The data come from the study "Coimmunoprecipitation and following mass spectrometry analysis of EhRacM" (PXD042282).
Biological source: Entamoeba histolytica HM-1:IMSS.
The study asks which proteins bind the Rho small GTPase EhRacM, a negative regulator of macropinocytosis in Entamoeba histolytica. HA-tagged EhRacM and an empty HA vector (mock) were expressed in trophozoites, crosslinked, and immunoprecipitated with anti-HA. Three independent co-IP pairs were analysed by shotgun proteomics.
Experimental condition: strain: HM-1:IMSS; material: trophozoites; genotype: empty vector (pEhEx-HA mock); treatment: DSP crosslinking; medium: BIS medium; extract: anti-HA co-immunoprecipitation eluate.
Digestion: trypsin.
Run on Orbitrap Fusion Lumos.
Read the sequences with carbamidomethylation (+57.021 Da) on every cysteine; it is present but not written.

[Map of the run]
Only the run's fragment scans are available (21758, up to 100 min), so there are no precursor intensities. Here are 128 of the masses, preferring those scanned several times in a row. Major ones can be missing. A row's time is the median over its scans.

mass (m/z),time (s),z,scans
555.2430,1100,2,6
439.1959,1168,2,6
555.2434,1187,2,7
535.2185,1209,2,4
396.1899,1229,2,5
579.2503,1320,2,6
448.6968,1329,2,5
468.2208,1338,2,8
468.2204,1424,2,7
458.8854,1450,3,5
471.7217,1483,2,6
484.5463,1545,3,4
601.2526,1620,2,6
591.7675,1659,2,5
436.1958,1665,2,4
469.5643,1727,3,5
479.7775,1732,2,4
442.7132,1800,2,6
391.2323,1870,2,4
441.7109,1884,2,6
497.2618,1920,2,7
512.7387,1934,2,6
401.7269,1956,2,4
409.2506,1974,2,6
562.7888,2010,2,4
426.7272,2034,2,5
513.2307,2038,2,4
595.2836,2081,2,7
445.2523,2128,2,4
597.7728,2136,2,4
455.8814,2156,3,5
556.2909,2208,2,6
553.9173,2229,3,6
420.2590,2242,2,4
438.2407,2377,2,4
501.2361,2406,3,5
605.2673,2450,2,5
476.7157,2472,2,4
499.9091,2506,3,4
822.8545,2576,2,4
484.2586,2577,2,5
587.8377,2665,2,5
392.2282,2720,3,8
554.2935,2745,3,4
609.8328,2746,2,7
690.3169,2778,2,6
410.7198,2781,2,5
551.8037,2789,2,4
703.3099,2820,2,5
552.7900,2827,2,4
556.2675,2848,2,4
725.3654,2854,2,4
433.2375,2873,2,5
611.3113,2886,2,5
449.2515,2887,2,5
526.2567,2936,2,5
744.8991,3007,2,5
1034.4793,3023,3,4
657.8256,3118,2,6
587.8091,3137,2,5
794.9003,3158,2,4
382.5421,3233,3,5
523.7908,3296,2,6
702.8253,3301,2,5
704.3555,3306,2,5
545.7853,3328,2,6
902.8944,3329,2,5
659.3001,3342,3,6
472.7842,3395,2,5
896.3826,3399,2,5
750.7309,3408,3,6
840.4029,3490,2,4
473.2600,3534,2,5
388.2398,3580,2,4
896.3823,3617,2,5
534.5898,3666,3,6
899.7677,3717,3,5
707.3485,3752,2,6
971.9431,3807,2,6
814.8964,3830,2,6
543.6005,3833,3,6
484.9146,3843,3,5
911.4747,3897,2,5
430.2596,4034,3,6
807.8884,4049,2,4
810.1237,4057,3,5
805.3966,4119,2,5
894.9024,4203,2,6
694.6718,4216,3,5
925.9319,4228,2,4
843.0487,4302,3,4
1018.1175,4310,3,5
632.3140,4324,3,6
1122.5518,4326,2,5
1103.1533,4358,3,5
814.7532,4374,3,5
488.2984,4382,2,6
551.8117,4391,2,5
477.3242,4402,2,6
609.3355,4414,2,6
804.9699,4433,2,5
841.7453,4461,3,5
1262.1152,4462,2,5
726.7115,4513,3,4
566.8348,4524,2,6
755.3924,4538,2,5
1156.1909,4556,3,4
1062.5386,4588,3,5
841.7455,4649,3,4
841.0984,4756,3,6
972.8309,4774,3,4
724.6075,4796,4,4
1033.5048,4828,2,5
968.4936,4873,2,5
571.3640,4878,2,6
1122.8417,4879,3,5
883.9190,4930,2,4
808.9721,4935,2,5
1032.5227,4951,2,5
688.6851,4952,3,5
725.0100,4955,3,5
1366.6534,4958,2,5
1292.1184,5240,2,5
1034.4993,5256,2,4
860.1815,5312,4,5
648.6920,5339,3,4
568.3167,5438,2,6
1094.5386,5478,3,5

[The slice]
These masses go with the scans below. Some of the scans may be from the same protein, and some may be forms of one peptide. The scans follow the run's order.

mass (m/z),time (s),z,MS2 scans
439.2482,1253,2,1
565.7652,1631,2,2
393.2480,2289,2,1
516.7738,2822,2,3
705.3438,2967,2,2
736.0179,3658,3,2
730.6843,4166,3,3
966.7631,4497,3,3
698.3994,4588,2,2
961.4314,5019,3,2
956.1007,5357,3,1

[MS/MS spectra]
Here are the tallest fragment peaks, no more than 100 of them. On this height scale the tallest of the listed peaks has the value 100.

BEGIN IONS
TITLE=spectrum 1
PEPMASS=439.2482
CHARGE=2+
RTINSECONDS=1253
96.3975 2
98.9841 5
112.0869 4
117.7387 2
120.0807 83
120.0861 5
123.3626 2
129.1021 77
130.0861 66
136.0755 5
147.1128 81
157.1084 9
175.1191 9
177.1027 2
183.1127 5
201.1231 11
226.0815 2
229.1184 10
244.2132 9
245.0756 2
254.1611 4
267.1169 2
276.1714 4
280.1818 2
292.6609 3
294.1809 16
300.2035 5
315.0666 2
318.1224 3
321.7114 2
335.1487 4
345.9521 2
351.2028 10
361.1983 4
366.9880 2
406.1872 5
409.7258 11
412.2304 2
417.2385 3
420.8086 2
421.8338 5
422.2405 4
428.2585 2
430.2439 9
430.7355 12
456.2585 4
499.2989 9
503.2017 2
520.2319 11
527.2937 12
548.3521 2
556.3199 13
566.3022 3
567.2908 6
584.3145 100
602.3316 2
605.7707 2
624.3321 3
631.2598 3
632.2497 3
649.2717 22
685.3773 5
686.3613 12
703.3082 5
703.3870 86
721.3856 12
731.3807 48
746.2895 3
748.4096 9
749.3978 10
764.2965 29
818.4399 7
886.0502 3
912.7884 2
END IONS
Matched peaks:
ion	m/z
y1	147.1128
y2	294.1809
y3	351.2028
y4	422.2405
y6	624.3321
y7	721.3856
y7^2	361.1983
b2	254.1611
b4	456.2585
b5	527.2937
b6	584.3145
b6^2	292.6609
b7	731.3807
y1-H2O	129.1021
y1-NH3	130.0861
y2-H2O	276.1714
b6-H2O	566.3022
b6-NH3	567.2908
a4	428.2585
a5	499.2989
a6	556.3199
a7	703.3870
p-H2O^2	430.2439
p-NH3^2	430.7355
Imm-R-NH3	112.0869
Imm-F	120.0807
Peptide matches: {"RPTTAGFK": "99%"}
Protein: Unconventional myosin IB (EHI_110810, C4LUC7)
Further peaks fit a co-eluting peptide: LDENACR (2+, m/z 439.20): y1 175.1191, b2 229.1184, y2 335.1487, y3 406.1872, y4 520.2319, y5 649.2717, y6 764.2965

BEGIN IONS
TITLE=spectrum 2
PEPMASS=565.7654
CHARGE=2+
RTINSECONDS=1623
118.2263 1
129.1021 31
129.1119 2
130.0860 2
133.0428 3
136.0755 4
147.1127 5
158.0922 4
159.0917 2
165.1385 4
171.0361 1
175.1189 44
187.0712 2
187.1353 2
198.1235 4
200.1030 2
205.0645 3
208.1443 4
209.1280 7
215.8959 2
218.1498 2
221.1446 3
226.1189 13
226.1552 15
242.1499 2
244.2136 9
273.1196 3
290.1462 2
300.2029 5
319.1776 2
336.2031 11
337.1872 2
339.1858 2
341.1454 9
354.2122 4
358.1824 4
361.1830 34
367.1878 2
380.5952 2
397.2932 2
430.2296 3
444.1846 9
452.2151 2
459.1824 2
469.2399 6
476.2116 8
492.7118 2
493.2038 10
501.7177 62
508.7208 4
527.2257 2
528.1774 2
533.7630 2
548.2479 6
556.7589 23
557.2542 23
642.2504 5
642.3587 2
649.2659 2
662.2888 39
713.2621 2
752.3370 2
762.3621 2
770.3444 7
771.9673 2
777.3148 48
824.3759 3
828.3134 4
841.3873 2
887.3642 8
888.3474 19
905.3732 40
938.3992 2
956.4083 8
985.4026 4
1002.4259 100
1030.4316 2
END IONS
Matched peaks:
ion	m/z
y1	175.1189
y2	290.1462
y3	361.1830
y4	476.2116
y5	662.2888
y6	777.3148
y7	905.3732
y8	1002.4259
y8^2	501.7177
b2	226.1552
b3	354.2122
b4	469.2399
b6	770.3444
b7	841.3873
b8	956.4083
y1-NH3	158.0922
y2-NH3	273.1196
y4-NH3	459.1824
y7-H2O	887.3642
y7-NH3	888.3474
y7-H2O^2	444.1846
y8-NH3	985.4026
y8-H2O^2	492.7118
y8-NH3^2	493.2038
b2-H2O	208.1443
b2-NH3	209.1280
b3-H2O	336.2031
b3-NH3	337.1872
b4-NH3	452.2151
b4-H2O^2	226.1189
b6-H2O	752.3370
b8-H2O	938.3992
p-H2O^2	556.7589
p-NH3^2	557.2542
internal DA	187.0712
internal PQD	341.1454
internal PQDW	527.2257
internal PQDWD	642.2504
Imm-R	129.1119
Imm-W	159.0917
Peptide matches: {"KPQDWDADR": "99%"}
Protein: Unconventional myosin IB (EHI_110810, C4LUC7)

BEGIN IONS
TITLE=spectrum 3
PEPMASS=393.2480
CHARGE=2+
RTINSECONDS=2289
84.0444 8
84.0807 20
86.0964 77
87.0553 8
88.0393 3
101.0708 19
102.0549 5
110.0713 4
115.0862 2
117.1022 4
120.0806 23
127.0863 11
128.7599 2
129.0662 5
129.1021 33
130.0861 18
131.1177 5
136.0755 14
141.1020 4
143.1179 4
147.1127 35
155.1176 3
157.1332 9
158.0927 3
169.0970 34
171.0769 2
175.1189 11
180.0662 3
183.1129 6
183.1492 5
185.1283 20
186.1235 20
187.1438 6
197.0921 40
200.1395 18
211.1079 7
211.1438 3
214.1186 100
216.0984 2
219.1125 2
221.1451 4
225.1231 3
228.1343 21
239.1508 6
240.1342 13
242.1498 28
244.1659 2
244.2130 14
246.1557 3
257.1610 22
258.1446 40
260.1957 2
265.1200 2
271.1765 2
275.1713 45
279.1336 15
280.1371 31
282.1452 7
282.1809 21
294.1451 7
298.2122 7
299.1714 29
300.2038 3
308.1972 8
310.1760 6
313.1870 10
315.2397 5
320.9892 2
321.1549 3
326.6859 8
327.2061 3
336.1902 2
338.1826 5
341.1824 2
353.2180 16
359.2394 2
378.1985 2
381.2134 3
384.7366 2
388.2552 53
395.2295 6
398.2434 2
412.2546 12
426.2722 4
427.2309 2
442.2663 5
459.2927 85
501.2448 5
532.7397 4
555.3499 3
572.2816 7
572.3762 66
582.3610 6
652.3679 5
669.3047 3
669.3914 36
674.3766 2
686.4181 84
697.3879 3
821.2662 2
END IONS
Matched peaks:
ion	m/z
y1	147.1127
y2	275.1713
y3	388.2552
y4	459.2927
y5	572.3762
y6	686.4181
b2	214.1186
b3	327.2061
b4	398.2434
y1-H2O	129.1021
y1-NH3	130.0861
y2-H2O	257.1610
y2-NH3	258.1446
y4-NH3	442.2663
y5-NH3	555.3499
y6-NH3	669.3914
b2-NH3	197.0921
b3-NH3	310.1760
b4-NH3	381.2134
a2	186.1235
p-NH3^2	384.7366
internal IA-CO	157.1332
internal IA	185.1283
internal NI-CO	200.1395
internal NI	228.1343
internal LQ	242.1498
internal IAL	298.2122
internal NIA	299.1714
internal ALQ	313.1870
internal NIAL	412.2546
internal IALQ	426.2722
Imm-Q-NH3	84.0444
Imm-K-NH3	84.0807
Imm-L/I	86.0964
Imm-N	87.0553
Imm-Q	101.0708
Peptide matches: {"VNIALQK": "99%"}
Protein: Unconventional myosin IB (EHI_110810, C4LUC7)

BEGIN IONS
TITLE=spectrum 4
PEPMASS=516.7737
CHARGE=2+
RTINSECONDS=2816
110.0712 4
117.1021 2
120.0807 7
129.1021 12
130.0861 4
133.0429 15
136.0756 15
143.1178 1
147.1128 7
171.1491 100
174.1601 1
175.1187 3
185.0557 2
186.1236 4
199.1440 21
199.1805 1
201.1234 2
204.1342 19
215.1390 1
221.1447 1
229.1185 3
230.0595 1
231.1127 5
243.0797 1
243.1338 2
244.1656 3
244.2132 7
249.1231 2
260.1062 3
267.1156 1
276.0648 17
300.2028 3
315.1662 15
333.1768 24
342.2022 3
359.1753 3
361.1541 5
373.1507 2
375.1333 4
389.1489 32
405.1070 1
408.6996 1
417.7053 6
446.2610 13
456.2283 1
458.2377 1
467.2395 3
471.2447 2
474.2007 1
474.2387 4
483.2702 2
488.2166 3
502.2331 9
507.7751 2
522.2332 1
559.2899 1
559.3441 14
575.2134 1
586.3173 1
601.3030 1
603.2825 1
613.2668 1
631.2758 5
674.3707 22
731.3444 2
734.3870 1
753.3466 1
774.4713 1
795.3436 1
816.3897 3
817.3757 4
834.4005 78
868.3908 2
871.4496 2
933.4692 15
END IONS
Matched peaks:
ion	m/z
y1	147.1128
y2	204.1342
y3	333.1768
y4	446.2610
y5	559.3441
y6	674.3707
y7	834.4005
y7^2	417.7053
y8	933.4692
y8^2	467.2395
b2	199.1440
b3	359.1753
b4	474.2007
y1-H2O	129.1021
y1-NH3	130.0861
y2-H2O	186.1236
y3-H2O	315.1662
y7-H2O	816.3897
y7-NH3	817.3757
y7-H2O^2	408.6996
y8-H2O^2	458.2377
a2	171.1491
internal DL-CO	201.1234
internal IE-CO	215.1390
internal DL	229.1185
internal IE	243.1338
internal VC	260.1062
internal CD	276.0648
internal DLI	342.2022
internal VCD	375.1333
internal CDL	389.1489
internal DLIE	471.2447
internal VCDL	488.2166
internal CDLI	502.2331
Imm-C(cam)	133.0429
Peptide matches: {"VVCDLIEGK": "99%"}
Protein: Unconventional myosin IB (EHI_110810, C4LUC7)

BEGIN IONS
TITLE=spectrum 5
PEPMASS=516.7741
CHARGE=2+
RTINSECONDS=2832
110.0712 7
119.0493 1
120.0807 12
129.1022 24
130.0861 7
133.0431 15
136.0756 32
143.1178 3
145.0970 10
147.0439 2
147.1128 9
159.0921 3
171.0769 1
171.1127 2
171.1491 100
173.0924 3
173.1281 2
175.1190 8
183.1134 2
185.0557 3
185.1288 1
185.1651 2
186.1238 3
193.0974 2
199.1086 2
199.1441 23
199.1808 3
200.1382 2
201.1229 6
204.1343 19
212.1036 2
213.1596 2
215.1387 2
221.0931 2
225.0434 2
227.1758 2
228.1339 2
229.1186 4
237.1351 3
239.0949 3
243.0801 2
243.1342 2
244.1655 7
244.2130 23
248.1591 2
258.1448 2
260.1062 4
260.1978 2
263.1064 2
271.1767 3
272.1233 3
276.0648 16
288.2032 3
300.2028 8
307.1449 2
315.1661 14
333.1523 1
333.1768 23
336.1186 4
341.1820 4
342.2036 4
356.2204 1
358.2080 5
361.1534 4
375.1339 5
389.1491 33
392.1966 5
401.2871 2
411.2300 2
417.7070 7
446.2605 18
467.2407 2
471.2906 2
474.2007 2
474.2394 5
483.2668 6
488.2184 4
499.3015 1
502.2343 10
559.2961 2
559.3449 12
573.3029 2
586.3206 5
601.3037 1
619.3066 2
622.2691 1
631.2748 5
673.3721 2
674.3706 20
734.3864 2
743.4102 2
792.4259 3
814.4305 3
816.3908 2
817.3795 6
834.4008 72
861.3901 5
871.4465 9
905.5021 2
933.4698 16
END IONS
The same precursor as scan 4 and at about the same time. Shared peaks include that scan's y3, y4, y5, y6, y7, y7^2, y8 and y8^2.
Matched peaks:
ion	m/z
y1	147.1128
y2	204.1343
y3	333.1768
y4	446.2605
y5	559.3449
y6	674.3706
y7	834.4008
y7^2	417.7070
y8	933.4698
y8^2	467.2407
b2	199.1441
b4	474.2007
y1-H2O	129.1022
y1-NH3	130.0861
y2-H2O	186.1238
y3-H2O	315.1661
y7-H2O	816.3908
y7-NH3	817.3795
a2	171.1491
internal LI-CO	199.1808
internal DL-CO	201.1229
internal IE-CO	215.1387
internal LI	227.1758
internal DL	229.1186
internal IE	243.1342
internal VC	260.1062
internal CD	276.0648
internal DLI	342.2036
internal LIE	356.2204
internal VCD	375.1339
internal CDL	389.1491
internal VCDL	488.2184
internal CDLI	502.2343
Imm-C(cam)	133.0431
Peptide matches: {"VVCDLIEGK": "99%"}
Protein: Unconventional myosin IB (EHI_110810, C4LUC7)

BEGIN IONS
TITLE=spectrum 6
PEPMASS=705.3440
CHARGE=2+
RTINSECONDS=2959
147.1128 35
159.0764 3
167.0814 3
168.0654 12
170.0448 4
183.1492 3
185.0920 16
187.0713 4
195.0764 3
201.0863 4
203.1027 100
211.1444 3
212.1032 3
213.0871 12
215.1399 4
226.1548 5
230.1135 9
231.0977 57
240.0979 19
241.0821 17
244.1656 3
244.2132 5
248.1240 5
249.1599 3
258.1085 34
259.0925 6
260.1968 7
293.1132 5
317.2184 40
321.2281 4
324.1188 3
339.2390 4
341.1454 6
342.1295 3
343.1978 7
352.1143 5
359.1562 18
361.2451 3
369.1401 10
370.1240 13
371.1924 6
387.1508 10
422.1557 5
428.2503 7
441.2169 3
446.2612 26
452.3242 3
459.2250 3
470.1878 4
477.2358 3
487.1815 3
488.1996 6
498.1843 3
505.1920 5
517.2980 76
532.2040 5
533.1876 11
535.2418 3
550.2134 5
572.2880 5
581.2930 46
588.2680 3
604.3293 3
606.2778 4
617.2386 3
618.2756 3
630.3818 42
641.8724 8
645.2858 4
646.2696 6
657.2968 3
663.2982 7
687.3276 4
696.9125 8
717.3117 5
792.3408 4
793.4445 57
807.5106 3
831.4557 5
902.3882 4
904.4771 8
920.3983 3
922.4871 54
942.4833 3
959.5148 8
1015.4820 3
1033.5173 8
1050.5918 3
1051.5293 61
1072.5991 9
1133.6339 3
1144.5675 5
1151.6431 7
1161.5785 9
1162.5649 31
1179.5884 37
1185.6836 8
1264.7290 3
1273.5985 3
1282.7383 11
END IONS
Matched peaks:
ion	m/z
y1	147.1128
y2	260.1968
y3	317.2184
y4	446.2612
y5	517.2980
y6	630.3818
y7	793.4445
y8	922.4871
y9	1051.5293
y10	1179.5884
b2	231.0977
b3	359.1562
b4	488.1996
b5	617.2386
y4-H2O	428.2503
y8-H2O	904.4771
y9-H2O	1033.5173
y10-H2O	1161.5785
y10-NH3	1162.5649
y10-H2O^2	581.2930
b2-H2O	213.0871
b3-H2O	341.1454
b3-NH3	342.1295
b4-H2O	470.1878
a2	203.1027
internal EG-CO	159.0764
internal EG	187.0713
internal AE	201.0863
internal EQ-CO	230.1135
internal EQ-H2O	240.0979
internal EE-H2O	241.0821
internal EQ	258.1085
internal EE	259.0925
internal EY	293.1132
internal EQE-H2O	369.1401
internal IAEG	371.1924
internal EQE	387.1508
internal EEY	422.1557
internal EYIA	477.2358
internal EEYI	535.2418
internal QEEY	550.2134
Peptide matches: {"TEQEEYIAEGIK": "99%"}
Protein: Unconventional myosin IB (EHI_110810, C4LUC7)
Further peaks fit a co-eluting peptide: KPLLQQVNETIK (2+, m/z 705.92): b2 226.1548, b3 339.2390, y3 361.2451, b4 452.3242, y5 604.3293, b7 807.5106, y7 831.4557, y8 959.5148, b9 1050.5918, y9 1072.5991, b10 1151.6431, y10 1185.6836, b11 1264.7290, y11 1282.7383

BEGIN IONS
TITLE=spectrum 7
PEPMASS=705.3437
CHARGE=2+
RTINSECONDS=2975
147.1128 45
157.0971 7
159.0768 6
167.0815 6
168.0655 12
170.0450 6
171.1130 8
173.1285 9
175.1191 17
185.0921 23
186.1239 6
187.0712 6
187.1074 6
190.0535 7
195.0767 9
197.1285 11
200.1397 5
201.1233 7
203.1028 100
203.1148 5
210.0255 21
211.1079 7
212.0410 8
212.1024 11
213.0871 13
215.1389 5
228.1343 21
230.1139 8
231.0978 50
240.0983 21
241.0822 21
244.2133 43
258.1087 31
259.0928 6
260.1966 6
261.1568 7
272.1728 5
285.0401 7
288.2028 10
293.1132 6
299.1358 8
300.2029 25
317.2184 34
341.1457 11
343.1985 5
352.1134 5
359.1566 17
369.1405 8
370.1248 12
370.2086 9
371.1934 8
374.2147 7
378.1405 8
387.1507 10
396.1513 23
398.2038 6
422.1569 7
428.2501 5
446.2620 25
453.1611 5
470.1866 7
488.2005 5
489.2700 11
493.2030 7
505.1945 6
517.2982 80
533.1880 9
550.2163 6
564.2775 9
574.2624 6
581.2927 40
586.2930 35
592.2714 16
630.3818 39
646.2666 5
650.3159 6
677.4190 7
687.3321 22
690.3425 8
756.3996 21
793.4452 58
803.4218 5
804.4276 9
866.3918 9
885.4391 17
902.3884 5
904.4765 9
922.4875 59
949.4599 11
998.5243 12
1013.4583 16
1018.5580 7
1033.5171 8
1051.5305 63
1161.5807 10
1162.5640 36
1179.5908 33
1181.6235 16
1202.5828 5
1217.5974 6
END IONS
The same precursor as scan 6 and at about the same time. Shared peaks include that scan's y3, y4, y5, y6, y7, y8, y9 and y10.
Matched peaks:
ion	m/z
y1	147.1128
y2	260.1966
y3	317.2184
y4	446.2620
y5	517.2982
y6	630.3818
y7	793.4452
y8	922.4875
y9	1051.5305
y10	1179.5908
b2	231.0978
b3	359.1566
b4	488.2005
y4-H2O	428.2501
y8-H2O	904.4765
y9-H2O	1033.5171
y10-H2O	1161.5807
y10-NH3	1162.5640
y10-H2O^2	581.2927
b2-H2O	213.0871
b3-H2O	341.1457
b4-H2O	470.1866
a2	203.1028
internal EG-CO	159.0768
internal GI	171.1130
internal EG	187.0712
internal EQ-CO	230.1139
internal EQ-H2O	240.0983
internal EE-H2O	241.0822
internal EQ	258.1087
internal EE	259.0928
internal EY	293.1132
internal EQE-H2O	369.1405
internal IAEG	371.1934
internal EQE	387.1507
internal EEY	422.1569
internal QEEY	550.2163
Peptide matches: {"TEQEEYIAEGIK": "99%"}
Protein: Unconventional myosin IB (EHI_110810, C4LUC7)

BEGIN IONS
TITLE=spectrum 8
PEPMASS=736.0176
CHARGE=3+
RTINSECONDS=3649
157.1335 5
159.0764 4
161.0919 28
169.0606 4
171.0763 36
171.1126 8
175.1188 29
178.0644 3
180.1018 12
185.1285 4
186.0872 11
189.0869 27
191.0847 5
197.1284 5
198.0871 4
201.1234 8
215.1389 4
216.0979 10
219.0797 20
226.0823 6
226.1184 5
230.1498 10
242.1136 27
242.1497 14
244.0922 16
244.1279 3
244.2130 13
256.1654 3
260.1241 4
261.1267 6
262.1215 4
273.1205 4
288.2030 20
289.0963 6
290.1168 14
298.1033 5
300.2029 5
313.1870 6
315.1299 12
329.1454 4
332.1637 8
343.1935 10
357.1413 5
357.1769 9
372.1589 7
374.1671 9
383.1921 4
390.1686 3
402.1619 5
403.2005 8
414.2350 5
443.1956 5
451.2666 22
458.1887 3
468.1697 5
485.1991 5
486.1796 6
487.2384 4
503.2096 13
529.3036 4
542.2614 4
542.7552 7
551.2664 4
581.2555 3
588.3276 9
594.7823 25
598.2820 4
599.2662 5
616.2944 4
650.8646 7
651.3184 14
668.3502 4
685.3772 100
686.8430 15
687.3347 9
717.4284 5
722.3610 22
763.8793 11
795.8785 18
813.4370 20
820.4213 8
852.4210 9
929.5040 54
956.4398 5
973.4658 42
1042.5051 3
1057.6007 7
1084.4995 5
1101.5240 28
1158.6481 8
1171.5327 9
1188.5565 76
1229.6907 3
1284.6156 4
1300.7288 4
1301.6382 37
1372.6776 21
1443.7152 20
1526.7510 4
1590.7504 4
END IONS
Matched peaks:
ion	m/z
y1	175.1188
y2	288.2030
y3	451.2666
y4	588.3276
y5	685.3772
y5^2	343.1935
y6	813.4370
y7	973.4658
y7^2	487.2384
y8	1101.5240
y8^2	551.2664
y9	1188.5565
y9^2	594.7823
y10	1301.6382
y10^2	651.3184
y11	1372.6776
y11^2	686.8430
y12	1443.7152
y12^2	722.3610
y13	1590.7504
y13^2	795.8785
y14^2	852.4210
b2	189.0869
b3	260.1241
b4	374.1671
b5	503.2096
b6	616.2944
y5-NH3	668.3502
y7-NH3	956.4398
y8-NH3	1084.4995
y8-NH3^2	542.7552
y9-NH3	1171.5327
y10-NH3	1284.6156
y13-CH4SO	1526.7510
y13-CH4SO^2	763.8793
y14-CH4SO^2	820.4213
b2-H2O	171.0763
b3-H2O	242.1136
b4-NH3	357.1413
b5-H2O	485.1991
b5-NH3	486.1796
b6-H2O	598.2820
b6-NH3	599.2662
a2	161.0919
internal AL-CO	157.1335
internal SA	159.0764
internal AL	185.1285
internal AN	186.0872
internal M(ox)A-CO	191.0847
internal SQ-H2O	198.0871
internal LS	201.1234
internal SQ	216.0979
internal M(ox)A	219.0797
internal NE-H2O	226.0823
internal QP	226.1184
internal NE	244.0922
internal AAL	256.1654
internal LM(ox)	261.1267
internal SAN	273.1205
internal QC	289.0963
internal M(ox)AA	290.1168
internal ANE	315.1299
internal LM(ox)A	332.1637
internal NEL	357.1769
internal ELM(ox)-H2O	372.1589
internal ELM(ox)	390.1686
internal SANE	402.1619
internal LM(ox)AA	403.2005
Peptide matches: {"TSANELM(ox)AALSQCQPHYIR": "99%"}
Protein: Unconventional myosin IB (EHI_110810, C4LUC7)

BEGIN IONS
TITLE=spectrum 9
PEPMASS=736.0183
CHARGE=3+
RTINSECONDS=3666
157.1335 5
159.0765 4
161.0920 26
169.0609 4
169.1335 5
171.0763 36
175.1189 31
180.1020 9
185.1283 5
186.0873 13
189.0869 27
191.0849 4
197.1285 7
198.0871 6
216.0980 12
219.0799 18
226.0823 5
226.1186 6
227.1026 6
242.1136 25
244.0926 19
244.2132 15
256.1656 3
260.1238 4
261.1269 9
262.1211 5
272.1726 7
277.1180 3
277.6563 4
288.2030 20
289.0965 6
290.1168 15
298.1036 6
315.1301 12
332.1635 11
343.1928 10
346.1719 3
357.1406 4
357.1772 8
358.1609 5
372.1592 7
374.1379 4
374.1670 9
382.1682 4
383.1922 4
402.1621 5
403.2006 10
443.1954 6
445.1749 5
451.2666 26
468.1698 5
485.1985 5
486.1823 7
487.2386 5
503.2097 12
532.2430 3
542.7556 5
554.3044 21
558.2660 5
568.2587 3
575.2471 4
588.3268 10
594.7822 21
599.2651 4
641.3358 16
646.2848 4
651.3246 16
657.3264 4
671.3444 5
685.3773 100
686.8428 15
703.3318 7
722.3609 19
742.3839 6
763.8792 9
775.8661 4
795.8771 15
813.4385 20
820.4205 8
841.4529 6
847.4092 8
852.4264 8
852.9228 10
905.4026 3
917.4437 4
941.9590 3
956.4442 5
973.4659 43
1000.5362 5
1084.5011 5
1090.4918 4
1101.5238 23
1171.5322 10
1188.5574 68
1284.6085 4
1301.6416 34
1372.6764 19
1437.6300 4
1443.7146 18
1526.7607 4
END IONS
The same precursor as scan 8 and at about the same time. Recurring here: scan 8's y10, y10^2, y11, y11^2, y12, y12^2, y13^2 and y14^2.
Matched peaks:
ion	m/z
y1	175.1189
y2	288.2030
y3	451.2666
y4	588.3268
y5	685.3773
y5^2	343.1928
y6	813.4385
y7	973.4659
y7^2	487.2386
y8	1101.5238
y9	1188.5574
y9^2	594.7822
y10	1301.6416
y10^2	651.3246
y11	1372.6764
y11^2	686.8428
y12	1443.7146
y12^2	722.3609
y13^2	795.8771
y14^2	852.4264
b2	189.0869
b3	260.1238
b4	374.1670
b5	503.2097
b9	905.4026
y7-NH3	956.4442
y8-NH3	1084.5011
y8-NH3^2	542.7556
y9-NH3	1171.5322
y10-NH3	1284.6085
y13-CH4SO	1526.7607
y13-CH4SO^2	763.8792
y14-CH4SO^2	820.4205
b2-H2O	171.0763
b3-H2O	242.1136
b4-NH3	357.1406
b5-H2O	485.1985
b5-NH3	486.1823
b6-NH3	599.2651
a2	161.0920
a4	346.1719
internal AL-CO	157.1335
internal SA	159.0765
internal AL	185.1283
internal AN	186.0873
internal M(ox)A-CO	191.0849
internal SQ-H2O	198.0871
internal SQ	216.0980
internal M(ox)A	219.0799
internal NE-H2O	226.0823
internal QP	226.1186
internal NE	244.0926
internal AAL	256.1656
internal LM(ox)	261.1269
internal QC	289.0965
internal M(ox)AA	290.1168
internal ANE	315.1301
internal LM(ox)A	332.1635
internal NEL	357.1772
internal SANE	402.1621
internal LM(ox)AA	403.2006
y14^2+i	852.9228
Peptide matches: {"TSANELM(ox)AALSQCQPHYIR": "99%"}
Protein: Unconventional myosin IB (EHI_110810, C4LUC7)

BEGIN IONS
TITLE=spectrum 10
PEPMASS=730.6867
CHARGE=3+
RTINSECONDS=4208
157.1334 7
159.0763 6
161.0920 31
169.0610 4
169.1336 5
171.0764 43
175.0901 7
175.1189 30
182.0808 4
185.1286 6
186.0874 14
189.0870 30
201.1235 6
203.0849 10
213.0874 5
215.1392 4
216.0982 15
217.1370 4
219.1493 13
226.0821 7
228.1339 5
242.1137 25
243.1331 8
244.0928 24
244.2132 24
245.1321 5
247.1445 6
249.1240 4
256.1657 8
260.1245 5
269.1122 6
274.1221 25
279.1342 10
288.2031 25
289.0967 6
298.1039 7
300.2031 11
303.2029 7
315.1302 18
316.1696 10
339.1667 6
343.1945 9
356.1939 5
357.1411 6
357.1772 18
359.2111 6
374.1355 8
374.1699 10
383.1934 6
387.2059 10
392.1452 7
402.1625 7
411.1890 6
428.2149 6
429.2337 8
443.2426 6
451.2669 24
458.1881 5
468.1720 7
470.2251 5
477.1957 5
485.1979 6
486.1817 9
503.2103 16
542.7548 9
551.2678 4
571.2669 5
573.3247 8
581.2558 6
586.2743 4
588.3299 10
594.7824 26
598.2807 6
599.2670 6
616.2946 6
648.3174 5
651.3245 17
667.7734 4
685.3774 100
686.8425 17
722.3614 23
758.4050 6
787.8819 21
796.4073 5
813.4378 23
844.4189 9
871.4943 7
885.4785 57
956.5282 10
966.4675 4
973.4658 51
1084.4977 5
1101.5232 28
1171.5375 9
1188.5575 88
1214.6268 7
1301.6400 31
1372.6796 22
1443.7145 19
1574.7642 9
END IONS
Compared with scan 8, this peptide measures about 15.99 Da lighter. Shared peaks include that scan's y9, y9^2, y10, y10^2, y11, y11^2, y12 and y12^2. Moved by the same mass, divided by the ion's charge: that scan's y13 to 1574.7642, y13^2 to 787.8819, y14^2 to 844.4189.
Matched peaks:
ion	m/z
y1	175.1189
y2	288.2031
y3	451.2669
y4	588.3299
y5	685.3774
y5^2	343.1945
y6	813.4378
y7	973.4658
y8	1101.5232
y8^2	551.2678
y9	1188.5575
y9^2	594.7824
y10	1301.6400
y10^2	651.3245
y11	1372.6796
y11^2	686.8425
y12	1443.7145
y12^2	722.3614
y13	1574.7642
y13^2	787.8819
y14^2	844.4189
b2	189.0870
b3	260.1245
b4	374.1699
b5	503.2103
b6	616.2946
y6-NH3	796.4073
y8-NH3	1084.4977
y8-NH3^2	542.7548
y9-NH3	1171.5375
y9-NH3^2	586.2743
b2-H2O	171.0764
b3-H2O	242.1137
b4-NH3	357.1411
b5-H2O	485.1979
b5-NH3	486.1817
b6-H2O	598.2807
b6-NH3	599.2670
a2	161.0920
internal AL-CO	157.1334
internal SA	159.0763
internal MA-CO	175.0901
internal AL	185.1286
internal AN	186.0874
internal LS	201.1235
internal MA	203.0849
internal EL-CO	215.1392
internal SQ	216.0982
internal LM-CO	217.1370
internal NE-H2O	226.0821
internal EL	243.1331
internal NE	244.0928
internal LM	245.1321
internal AAL	256.1657
internal MAA	274.1221
internal QC	289.0967
internal ANE	315.1302
internal LMA	316.1696
internal NEL-H2O	339.1667
internal NEL	357.1772
internal LMAA	387.2059
internal SANE	402.1625
internal ANEL	428.2149
Peptide matches: {"TSANELMAALSQCQPHYIR": "99%"}
Protein: Unconventional myosin IB (EHI_110810, C4LUC7)

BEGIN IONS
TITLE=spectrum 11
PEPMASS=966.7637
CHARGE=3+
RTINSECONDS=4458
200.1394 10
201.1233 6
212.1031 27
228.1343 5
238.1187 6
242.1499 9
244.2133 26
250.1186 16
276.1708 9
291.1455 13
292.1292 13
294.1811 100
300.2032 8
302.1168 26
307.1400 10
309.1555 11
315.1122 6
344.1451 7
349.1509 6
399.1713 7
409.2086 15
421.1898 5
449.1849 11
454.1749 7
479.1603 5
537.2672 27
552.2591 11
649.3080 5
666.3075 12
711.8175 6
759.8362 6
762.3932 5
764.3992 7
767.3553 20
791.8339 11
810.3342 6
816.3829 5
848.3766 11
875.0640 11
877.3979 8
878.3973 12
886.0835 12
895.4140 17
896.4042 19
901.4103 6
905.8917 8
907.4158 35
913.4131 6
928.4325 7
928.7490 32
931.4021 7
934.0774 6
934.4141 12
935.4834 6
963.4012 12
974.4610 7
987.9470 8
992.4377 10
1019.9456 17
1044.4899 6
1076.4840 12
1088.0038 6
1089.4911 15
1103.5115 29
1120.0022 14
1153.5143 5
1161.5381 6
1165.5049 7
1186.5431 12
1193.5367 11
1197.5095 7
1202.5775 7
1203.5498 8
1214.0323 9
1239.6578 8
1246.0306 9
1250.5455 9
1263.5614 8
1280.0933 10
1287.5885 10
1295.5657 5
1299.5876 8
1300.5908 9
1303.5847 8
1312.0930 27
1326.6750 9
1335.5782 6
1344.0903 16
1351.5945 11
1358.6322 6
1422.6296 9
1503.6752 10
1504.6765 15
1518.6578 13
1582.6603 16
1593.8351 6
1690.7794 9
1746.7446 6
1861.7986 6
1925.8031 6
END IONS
Matched peaks:
ion	m/z
y2	294.1811
y3	409.2086
y5	537.2672
y6	666.3075
y7	767.3553
y8	895.4140
y10	1103.5115
y10^2	552.2591
y11	1250.5455
y12	1351.5945
y13	1422.6296
y13^2	711.8175
y14	1582.6603
y14^2	791.8339
y15^2	848.3766
y16^2	905.8917
y17	1925.8031
y17^2	963.4012
y18^2	1019.9456
y19^2	1076.4840
y20^2	1120.0022
y21^2	1193.5367
y23^2	1295.5657
y24^2	1344.0903
y25^3	928.7490
b2	212.1031
b3	309.1555
y2-H2O	276.1708
y8-H2O	877.3979
y11-CH4SO	1186.5431
y12-CH4SO	1287.5885
y13-CH4SO	1358.6322
y14-CH4SO	1518.6578
y14-CH4SO^2	759.8362
y15-CH4SO^2	816.3829
y17-CH4SO	1861.7986
y17-CH4SO^2	931.4021
y18-CH4SO^2	987.9470
y19-CH4SO^2	1044.4899
y20-CH4SO^2	1088.0038
y21-CH4SO^2	1161.5381
y23-CH4SO^2	1263.5614
y24-CH4SO^2	1312.0930
y24-NH3^2	1335.5782
b3-H2O	291.1455
b3-NH3	292.1292
b4-NH3	349.1509
b12-NH3	1299.5876
internal SL	201.1233
internal PGM(ox)	302.1168
internal LDD	344.1451
internal PPGM(ox)	399.1713
internal PGM(ox)F	449.1849
b12-NH3+i	1300.5908
Peptide matches: {"NPPGM(ox)FSLLDDICATM(ox)HAQTEGADFK": "99%"}
Protein: Unconventional myosin IB (EHI_110810, C4LUC7)

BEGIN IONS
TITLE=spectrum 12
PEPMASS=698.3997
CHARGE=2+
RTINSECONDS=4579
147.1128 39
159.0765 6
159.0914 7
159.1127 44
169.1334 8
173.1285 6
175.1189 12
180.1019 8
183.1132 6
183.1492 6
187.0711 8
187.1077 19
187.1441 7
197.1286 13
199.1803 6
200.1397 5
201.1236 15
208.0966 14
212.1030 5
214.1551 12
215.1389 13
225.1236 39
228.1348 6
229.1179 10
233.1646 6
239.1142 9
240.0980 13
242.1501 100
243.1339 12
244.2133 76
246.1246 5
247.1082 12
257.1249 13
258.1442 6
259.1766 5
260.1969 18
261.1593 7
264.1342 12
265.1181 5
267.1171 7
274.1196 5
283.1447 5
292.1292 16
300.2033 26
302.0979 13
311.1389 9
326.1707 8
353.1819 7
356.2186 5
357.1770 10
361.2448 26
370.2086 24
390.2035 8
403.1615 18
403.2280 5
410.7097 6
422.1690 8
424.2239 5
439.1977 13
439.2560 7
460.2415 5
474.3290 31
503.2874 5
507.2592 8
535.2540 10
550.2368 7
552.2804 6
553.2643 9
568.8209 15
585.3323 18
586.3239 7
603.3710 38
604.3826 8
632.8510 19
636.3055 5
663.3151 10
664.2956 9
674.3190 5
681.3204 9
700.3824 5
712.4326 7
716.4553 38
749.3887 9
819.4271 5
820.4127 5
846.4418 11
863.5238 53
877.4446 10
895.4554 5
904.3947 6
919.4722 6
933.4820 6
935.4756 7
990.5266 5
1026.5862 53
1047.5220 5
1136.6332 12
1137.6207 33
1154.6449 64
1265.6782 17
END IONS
Matched peaks:
ion	m/z
y1	147.1128
y2	260.1969
y3	361.2448
y4	474.3290
y5	603.3710
y6	716.4553
y7	863.5238
y8	1026.5862
y9	1154.6449
b2	242.1501
b3	370.2086
y9-H2O	1136.6332
y9-NH3	1137.6207
y9-H2O^2	568.8209
y10-NH3	1265.6782
y10-H2O^2	632.8510
b2-NH3	225.1236
b3-NH3	353.1819
b5-NH3	663.3151
a2	214.1551
internal LT-CO	187.1441
internal LT-H2O	197.1286
internal LT	215.1389
internal FI-CO	233.1646
internal IE	243.1339
internal QQ	257.1249
internal FI	261.1593
internal QY-CO	264.1342
internal YF-CO	283.1447
internal QY	292.1292
internal YF	311.1389
internal IEL	356.2186
internal FIE	390.2035
internal YFI	424.2239
internal QYF	439.1977
internal FIEL	503.2874
internal QYFI	552.2804
internal YFIE	553.2643
Peptide matches: {"LQQYFIELTLK": "99%"}
Protein: Unconventional myosin IB (EHI_110810, C4LUC7)

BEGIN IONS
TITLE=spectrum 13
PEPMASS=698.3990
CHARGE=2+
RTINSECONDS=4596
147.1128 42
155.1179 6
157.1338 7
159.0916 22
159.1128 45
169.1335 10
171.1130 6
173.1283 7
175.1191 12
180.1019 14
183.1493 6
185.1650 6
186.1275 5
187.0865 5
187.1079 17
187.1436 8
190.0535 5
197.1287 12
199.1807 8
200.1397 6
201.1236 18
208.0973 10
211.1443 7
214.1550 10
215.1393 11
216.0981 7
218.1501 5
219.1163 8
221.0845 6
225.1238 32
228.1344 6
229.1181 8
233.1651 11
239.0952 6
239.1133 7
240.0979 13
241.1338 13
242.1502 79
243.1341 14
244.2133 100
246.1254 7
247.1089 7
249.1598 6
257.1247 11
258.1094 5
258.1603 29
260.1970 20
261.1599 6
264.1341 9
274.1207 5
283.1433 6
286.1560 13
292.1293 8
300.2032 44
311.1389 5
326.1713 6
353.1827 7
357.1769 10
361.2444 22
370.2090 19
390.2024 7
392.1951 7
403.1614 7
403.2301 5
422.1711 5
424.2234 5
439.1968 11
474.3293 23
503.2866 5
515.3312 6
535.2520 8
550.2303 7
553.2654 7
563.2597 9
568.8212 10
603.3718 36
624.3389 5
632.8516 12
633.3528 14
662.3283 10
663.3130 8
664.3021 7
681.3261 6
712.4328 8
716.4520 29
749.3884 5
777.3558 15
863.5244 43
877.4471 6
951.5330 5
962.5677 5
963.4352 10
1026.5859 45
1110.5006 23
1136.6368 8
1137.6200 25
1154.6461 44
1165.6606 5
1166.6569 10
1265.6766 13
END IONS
Same precursor as scan 12 and at about the same time. Shared peaks include that scan's y2, y3, y4, y5, y6, y7, y8 and y9.
Matched peaks:
ion	m/z
y1	147.1128
y2	260.1970
y3	361.2444
y4	474.3293
y5	603.3718
y6	716.4520
y7	863.5244
y8	1026.5859
y9	1154.6461
b2	242.1502
b3	370.2090
y9-H2O	1136.6368
y9-NH3	1137.6200
y9-H2O^2	568.8212
y10-NH3	1265.6766
y10-H2O^2	632.8516
b2-NH3	225.1238
b3-NH3	353.1827
b5-H2O	662.3283
b5-NH3	663.3130
a2	214.1550
internal FIE	390.2024
internal YFI	424.2234
internal QYF	439.1968
internal FIEL	503.2866
internal YFIE	553.2654
y10-H2O^2+i	633.3528
Peptide matches: {"LQQYFIELTLK": "99%"}
Protein: Unconventional myosin IB (EHI_110810, C4LUC7)

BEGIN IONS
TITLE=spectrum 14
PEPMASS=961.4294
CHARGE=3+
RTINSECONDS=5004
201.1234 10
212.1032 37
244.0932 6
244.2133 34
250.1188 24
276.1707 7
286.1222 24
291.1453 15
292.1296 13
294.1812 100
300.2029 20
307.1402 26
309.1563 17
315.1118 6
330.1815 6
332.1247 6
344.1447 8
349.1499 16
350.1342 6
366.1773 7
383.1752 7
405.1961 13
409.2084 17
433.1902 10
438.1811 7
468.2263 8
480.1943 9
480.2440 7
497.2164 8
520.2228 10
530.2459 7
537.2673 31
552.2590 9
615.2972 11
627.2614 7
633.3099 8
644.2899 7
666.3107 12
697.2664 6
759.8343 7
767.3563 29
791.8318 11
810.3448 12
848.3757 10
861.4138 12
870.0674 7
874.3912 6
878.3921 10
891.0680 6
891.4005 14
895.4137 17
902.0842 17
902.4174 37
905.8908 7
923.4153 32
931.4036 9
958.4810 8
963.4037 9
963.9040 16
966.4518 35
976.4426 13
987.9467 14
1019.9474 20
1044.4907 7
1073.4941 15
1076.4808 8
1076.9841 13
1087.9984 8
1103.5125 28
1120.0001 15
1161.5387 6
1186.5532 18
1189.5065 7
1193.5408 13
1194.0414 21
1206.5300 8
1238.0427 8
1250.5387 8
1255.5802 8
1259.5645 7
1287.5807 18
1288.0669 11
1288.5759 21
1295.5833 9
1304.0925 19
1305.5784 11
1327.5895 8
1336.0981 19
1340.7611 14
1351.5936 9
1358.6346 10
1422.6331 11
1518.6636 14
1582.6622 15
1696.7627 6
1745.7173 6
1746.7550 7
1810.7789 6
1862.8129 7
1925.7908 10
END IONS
Compared with scan 11, the neutral mass is about 16.00 Da lighter. Shared peaks include scan 11's y15^2, y16^2, y17, y17^2, y18^2, y19^2, y20^2 and y21^2. Moved by the same mass, divided by the ion's charge: scan 11's y23^2 to 1287.5807, y24^2 to 1336.0981, y25^3 to 923.4153.
Matched peaks:
ion	m/z
y2	294.1812
y3	409.2084
y4	480.2440
y5	537.2673
y6	666.3107
y7	767.3563
y8	895.4137
y9	966.4518
y10	1103.5125
y10^2	552.2590
y11	1250.5387
y12	1351.5936
y13	1422.6331
y14	1582.6622
y14^2	791.8318
y15^2	848.3757
y16	1810.7789
y16^2	905.8908
y17	1925.7908
y17^2	963.4037
y18^2	1019.9474
y19^2	1076.4808
y20^2	1120.0001
y21^2	1193.5408
y23^2	1287.5807
y24^2	1336.0981
y24^3	891.0680
y25^3	923.4153
b2	212.1032
b3	309.1563
b4	366.1773
b5	497.2164
b6	644.2899
y2-H2O	276.1707
y8-NH3	878.3921
y11-CH4SO	1186.5532
y13-CH4SO	1358.6346
y14-CH4SO	1518.6636
y14-CH4SO^2	759.8343
y17-CH4SO^2	931.4036
y18-CH4SO^2	987.9467
y19-CH4SO^2	1044.4907
y20-CH4SO^2	1087.9984
y21-CH4SO^2	1161.5387
y24-CH4SO^2	1304.0925
y24-NH3^2	1327.5895
b3-H2O	291.1453
b3-NH3	292.1296
b4-NH3	349.1499
b5-NH3	480.1943
b6-NH3	627.2614
internal SL	201.1234
internal GAD	244.0932
internal PGM	286.1222
internal LDD	344.1447
internal PPGM	383.1752
internal PGMF	433.1902
internal PGMFS	520.2228
internal PPGMF	530.2459
internal PGMFSL	633.3099
y24^3+i	891.4005
y17^2+i	963.9040
y19^2+i	1076.9841
y21^2+i	1194.0414
Peptide matches: {"NPPGMFSLLDDICATM(ox)HAQTEGADFK": "99%"}
Protein: Unconventional myosin IB (EHI_110810, C4LUC7)

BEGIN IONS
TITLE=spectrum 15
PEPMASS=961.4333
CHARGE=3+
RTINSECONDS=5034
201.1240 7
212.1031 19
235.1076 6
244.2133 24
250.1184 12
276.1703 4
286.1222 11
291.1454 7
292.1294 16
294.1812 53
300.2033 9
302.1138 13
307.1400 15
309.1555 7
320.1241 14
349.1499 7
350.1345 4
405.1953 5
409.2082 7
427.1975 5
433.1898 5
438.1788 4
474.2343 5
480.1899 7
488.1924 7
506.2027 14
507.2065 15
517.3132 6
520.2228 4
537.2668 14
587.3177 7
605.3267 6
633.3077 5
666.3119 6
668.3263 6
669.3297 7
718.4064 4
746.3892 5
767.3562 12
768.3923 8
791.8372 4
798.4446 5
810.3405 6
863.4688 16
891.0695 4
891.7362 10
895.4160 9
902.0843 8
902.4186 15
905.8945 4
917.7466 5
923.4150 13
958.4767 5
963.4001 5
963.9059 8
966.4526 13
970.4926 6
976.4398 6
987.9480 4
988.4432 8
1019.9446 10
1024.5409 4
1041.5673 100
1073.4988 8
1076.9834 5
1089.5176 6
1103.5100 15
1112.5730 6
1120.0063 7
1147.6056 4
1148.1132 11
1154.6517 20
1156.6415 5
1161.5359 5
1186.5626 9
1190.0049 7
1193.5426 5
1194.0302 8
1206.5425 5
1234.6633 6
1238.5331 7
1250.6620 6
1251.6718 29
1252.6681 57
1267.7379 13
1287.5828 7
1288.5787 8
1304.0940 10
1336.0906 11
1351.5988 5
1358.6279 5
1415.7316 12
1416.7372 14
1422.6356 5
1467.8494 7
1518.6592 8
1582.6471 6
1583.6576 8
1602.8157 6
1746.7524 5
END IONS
Same precursor as scan 14. The peaks in common include scan 14's y17^2, y18^2, y20^2, y21^2, y23^2, y24^2, y24^3 and y25^3.
Matched peaks:
ion	m/z
y2	294.1812
y3	409.2082
y5	537.2668
y6	666.3119
y7	767.3562
y8	895.4160
y9	966.4526
y10	1103.5100
y12	1351.5988
y13	1422.6356
y14	1582.6471
y14^2	791.8372
y16^2	905.8945
y17^2	963.4001
y18^2	1019.9446
y20^2	1120.0063
y21^2	1193.5426
y23^2	1287.5828
y24^2	1336.0906
y24^3	891.0695
y25^3	923.4150
b2	212.1031
b3	309.1555
y2-H2O	276.1703
y13-CH4SO	1358.6279
y14-CH4SO	1518.6592
y18-CH4SO^2	987.9480
y21-CH4SO^2	1161.5359
y24-CH4SO^2	1304.0940
b3-H2O	291.1454
b3-NH3	292.1294
b4-NH3	349.1499
b5-NH3	480.1899
internal PGM	286.1222
internal PGMF	433.1898
internal PGMFS	520.2228
internal PGMFSL	633.3077
y17^2+i	963.9059
y18-CH4SO^2+i	988.4432
y14+i	1583.6576
Peptide matches: {"NPPGMFSLLDDICATM(ox)HAQTEGADFK": "99%"}
Protein: Unconventional myosin IB (EHI_110810, C4LUC7)

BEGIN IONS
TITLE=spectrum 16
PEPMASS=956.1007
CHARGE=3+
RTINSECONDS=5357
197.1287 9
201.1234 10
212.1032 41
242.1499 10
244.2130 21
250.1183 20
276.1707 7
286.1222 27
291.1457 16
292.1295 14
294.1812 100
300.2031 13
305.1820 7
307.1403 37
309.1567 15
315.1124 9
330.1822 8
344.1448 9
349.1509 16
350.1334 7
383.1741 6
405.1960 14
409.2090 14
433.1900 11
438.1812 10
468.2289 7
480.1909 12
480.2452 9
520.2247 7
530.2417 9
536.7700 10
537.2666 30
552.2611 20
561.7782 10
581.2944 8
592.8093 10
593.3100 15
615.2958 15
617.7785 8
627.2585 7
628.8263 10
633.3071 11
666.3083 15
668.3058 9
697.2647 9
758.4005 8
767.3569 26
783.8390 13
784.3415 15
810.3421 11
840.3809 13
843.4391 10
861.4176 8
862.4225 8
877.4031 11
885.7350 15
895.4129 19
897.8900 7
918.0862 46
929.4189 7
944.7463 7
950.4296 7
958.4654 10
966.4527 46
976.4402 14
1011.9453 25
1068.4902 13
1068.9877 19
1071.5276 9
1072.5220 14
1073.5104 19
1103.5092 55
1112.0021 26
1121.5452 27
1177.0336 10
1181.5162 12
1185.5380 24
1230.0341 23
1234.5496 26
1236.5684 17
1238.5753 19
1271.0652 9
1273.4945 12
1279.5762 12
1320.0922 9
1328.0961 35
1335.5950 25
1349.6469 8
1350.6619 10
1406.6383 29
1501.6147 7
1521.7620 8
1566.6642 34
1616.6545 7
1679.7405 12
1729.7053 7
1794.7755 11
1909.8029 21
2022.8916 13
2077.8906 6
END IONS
Against scan 14, the neutral mass is about 15.99 Da lighter. The peaks in common include scan 14's y4, y5, y6, y7, y8, y9, y10 and y10^2. Shifted by that mass, divided by the ion's charge: that scan's y11 to 1234.5496, y12 to 1335.5950, y13 to 1406.6383, y14 to 1566.6642, y14^2 to 783.8390.
Matched peaks:
ion	m/z
y2	294.1812
y3	409.2090
y4	480.2452
y5	537.2666
y6	666.3083
y7	767.3569
y8	895.4129
y9	966.4527
y10	1103.5092
y10^2	552.2611
y11	1234.5496
y11^2	617.7785
y12	1335.5950
y12^2	668.3058
y13	1406.6383
y14	1566.6642
y14^2	783.8390
y15	1679.7405
y15^2	840.3809
y16	1794.7755
y16^2	897.8900
y17	1909.8029
y18	2022.8916
y18^2	1011.9453
y19^2	1068.4902
y20^2	1112.0021
y21^2	1185.5380
y23^2	1279.5762
y24^2	1328.0961
y24^3	885.7350
y25^3	918.0862
b2	212.1032
b3	309.1567
b10	1072.5220
y2-H2O	276.1707
y8-H2O	877.4031
y21-NH3^2	1177.0336
y23-NH3^2	1271.0652
b3-H2O	291.1457
b3-NH3	292.1295
b4-NH3	349.1509
b5-NH3	480.1909
b6-NH3	627.2585
p-NH3^3	950.4296
internal SL	201.1234
internal PGM	286.1222
internal LDD	344.1448
internal PPGM	383.1741
internal PGMF	433.1900
internal PGMFS	520.2247
internal PPGMF	530.2417
internal PGMFSL	633.3071
y14^2+i	784.3415
y19^2+i	1068.9877
Peptide matches: {"NPPGMFSLLDDICATMHAQTEGADFK": "99%"}
Protein: Unconventional myosin IB (EHI_110810, C4LUC7)

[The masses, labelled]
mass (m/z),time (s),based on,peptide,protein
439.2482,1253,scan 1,RPTTAGFK,Unconventional myosin IB (C4LUC7)
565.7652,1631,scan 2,KPQDWDADR,Unconventional myosin IB (C4LUC7)
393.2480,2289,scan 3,VNIALQK,Unconventional myosin IB (C4LUC7)
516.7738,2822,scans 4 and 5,VVCDLIEGK,Unconventional myosin IB (C4LUC7)
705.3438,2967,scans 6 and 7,TEQEEYIAEGIK,Unconventional myosin IB (C4LUC7)
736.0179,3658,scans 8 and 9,TSANELM(ox)AALSQCQPHYIR,Unconventional myosin IB (C4LUC7)
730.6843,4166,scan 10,TSANELMAALSQCQPHYIR,Unconventional myosin IB (C4LUC7)
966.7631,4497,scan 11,NPPGM(ox)FSLLDDICATM(ox)HAQTEGADFK,Unconventional myosin IB (C4LUC7)
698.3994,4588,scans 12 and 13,LQQYFIELTLK,Unconventional myosin IB (C4LUC7)
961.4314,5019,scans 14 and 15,NPPGMFSLLDDICATM(ox)HAQTEGADFK,Unconventional myosin IB (C4LUC7)
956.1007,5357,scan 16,NPPGMFSLLDDICATMHAQTEGADFK,Unconventional myosin IB (C4LUC7)

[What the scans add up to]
- Scans 1, 2, 3, 4, 5, 6, 7, 8, 9, 10, 11, 12, 13, 14, 15 and 16: 8 peptides of Unconventional myosin IB (EHI_110810, C4LUC7). These scans cover residues 382-388, 425-447, 458-492, 574-581, 584-602 and 611-619 of its 1049 residues.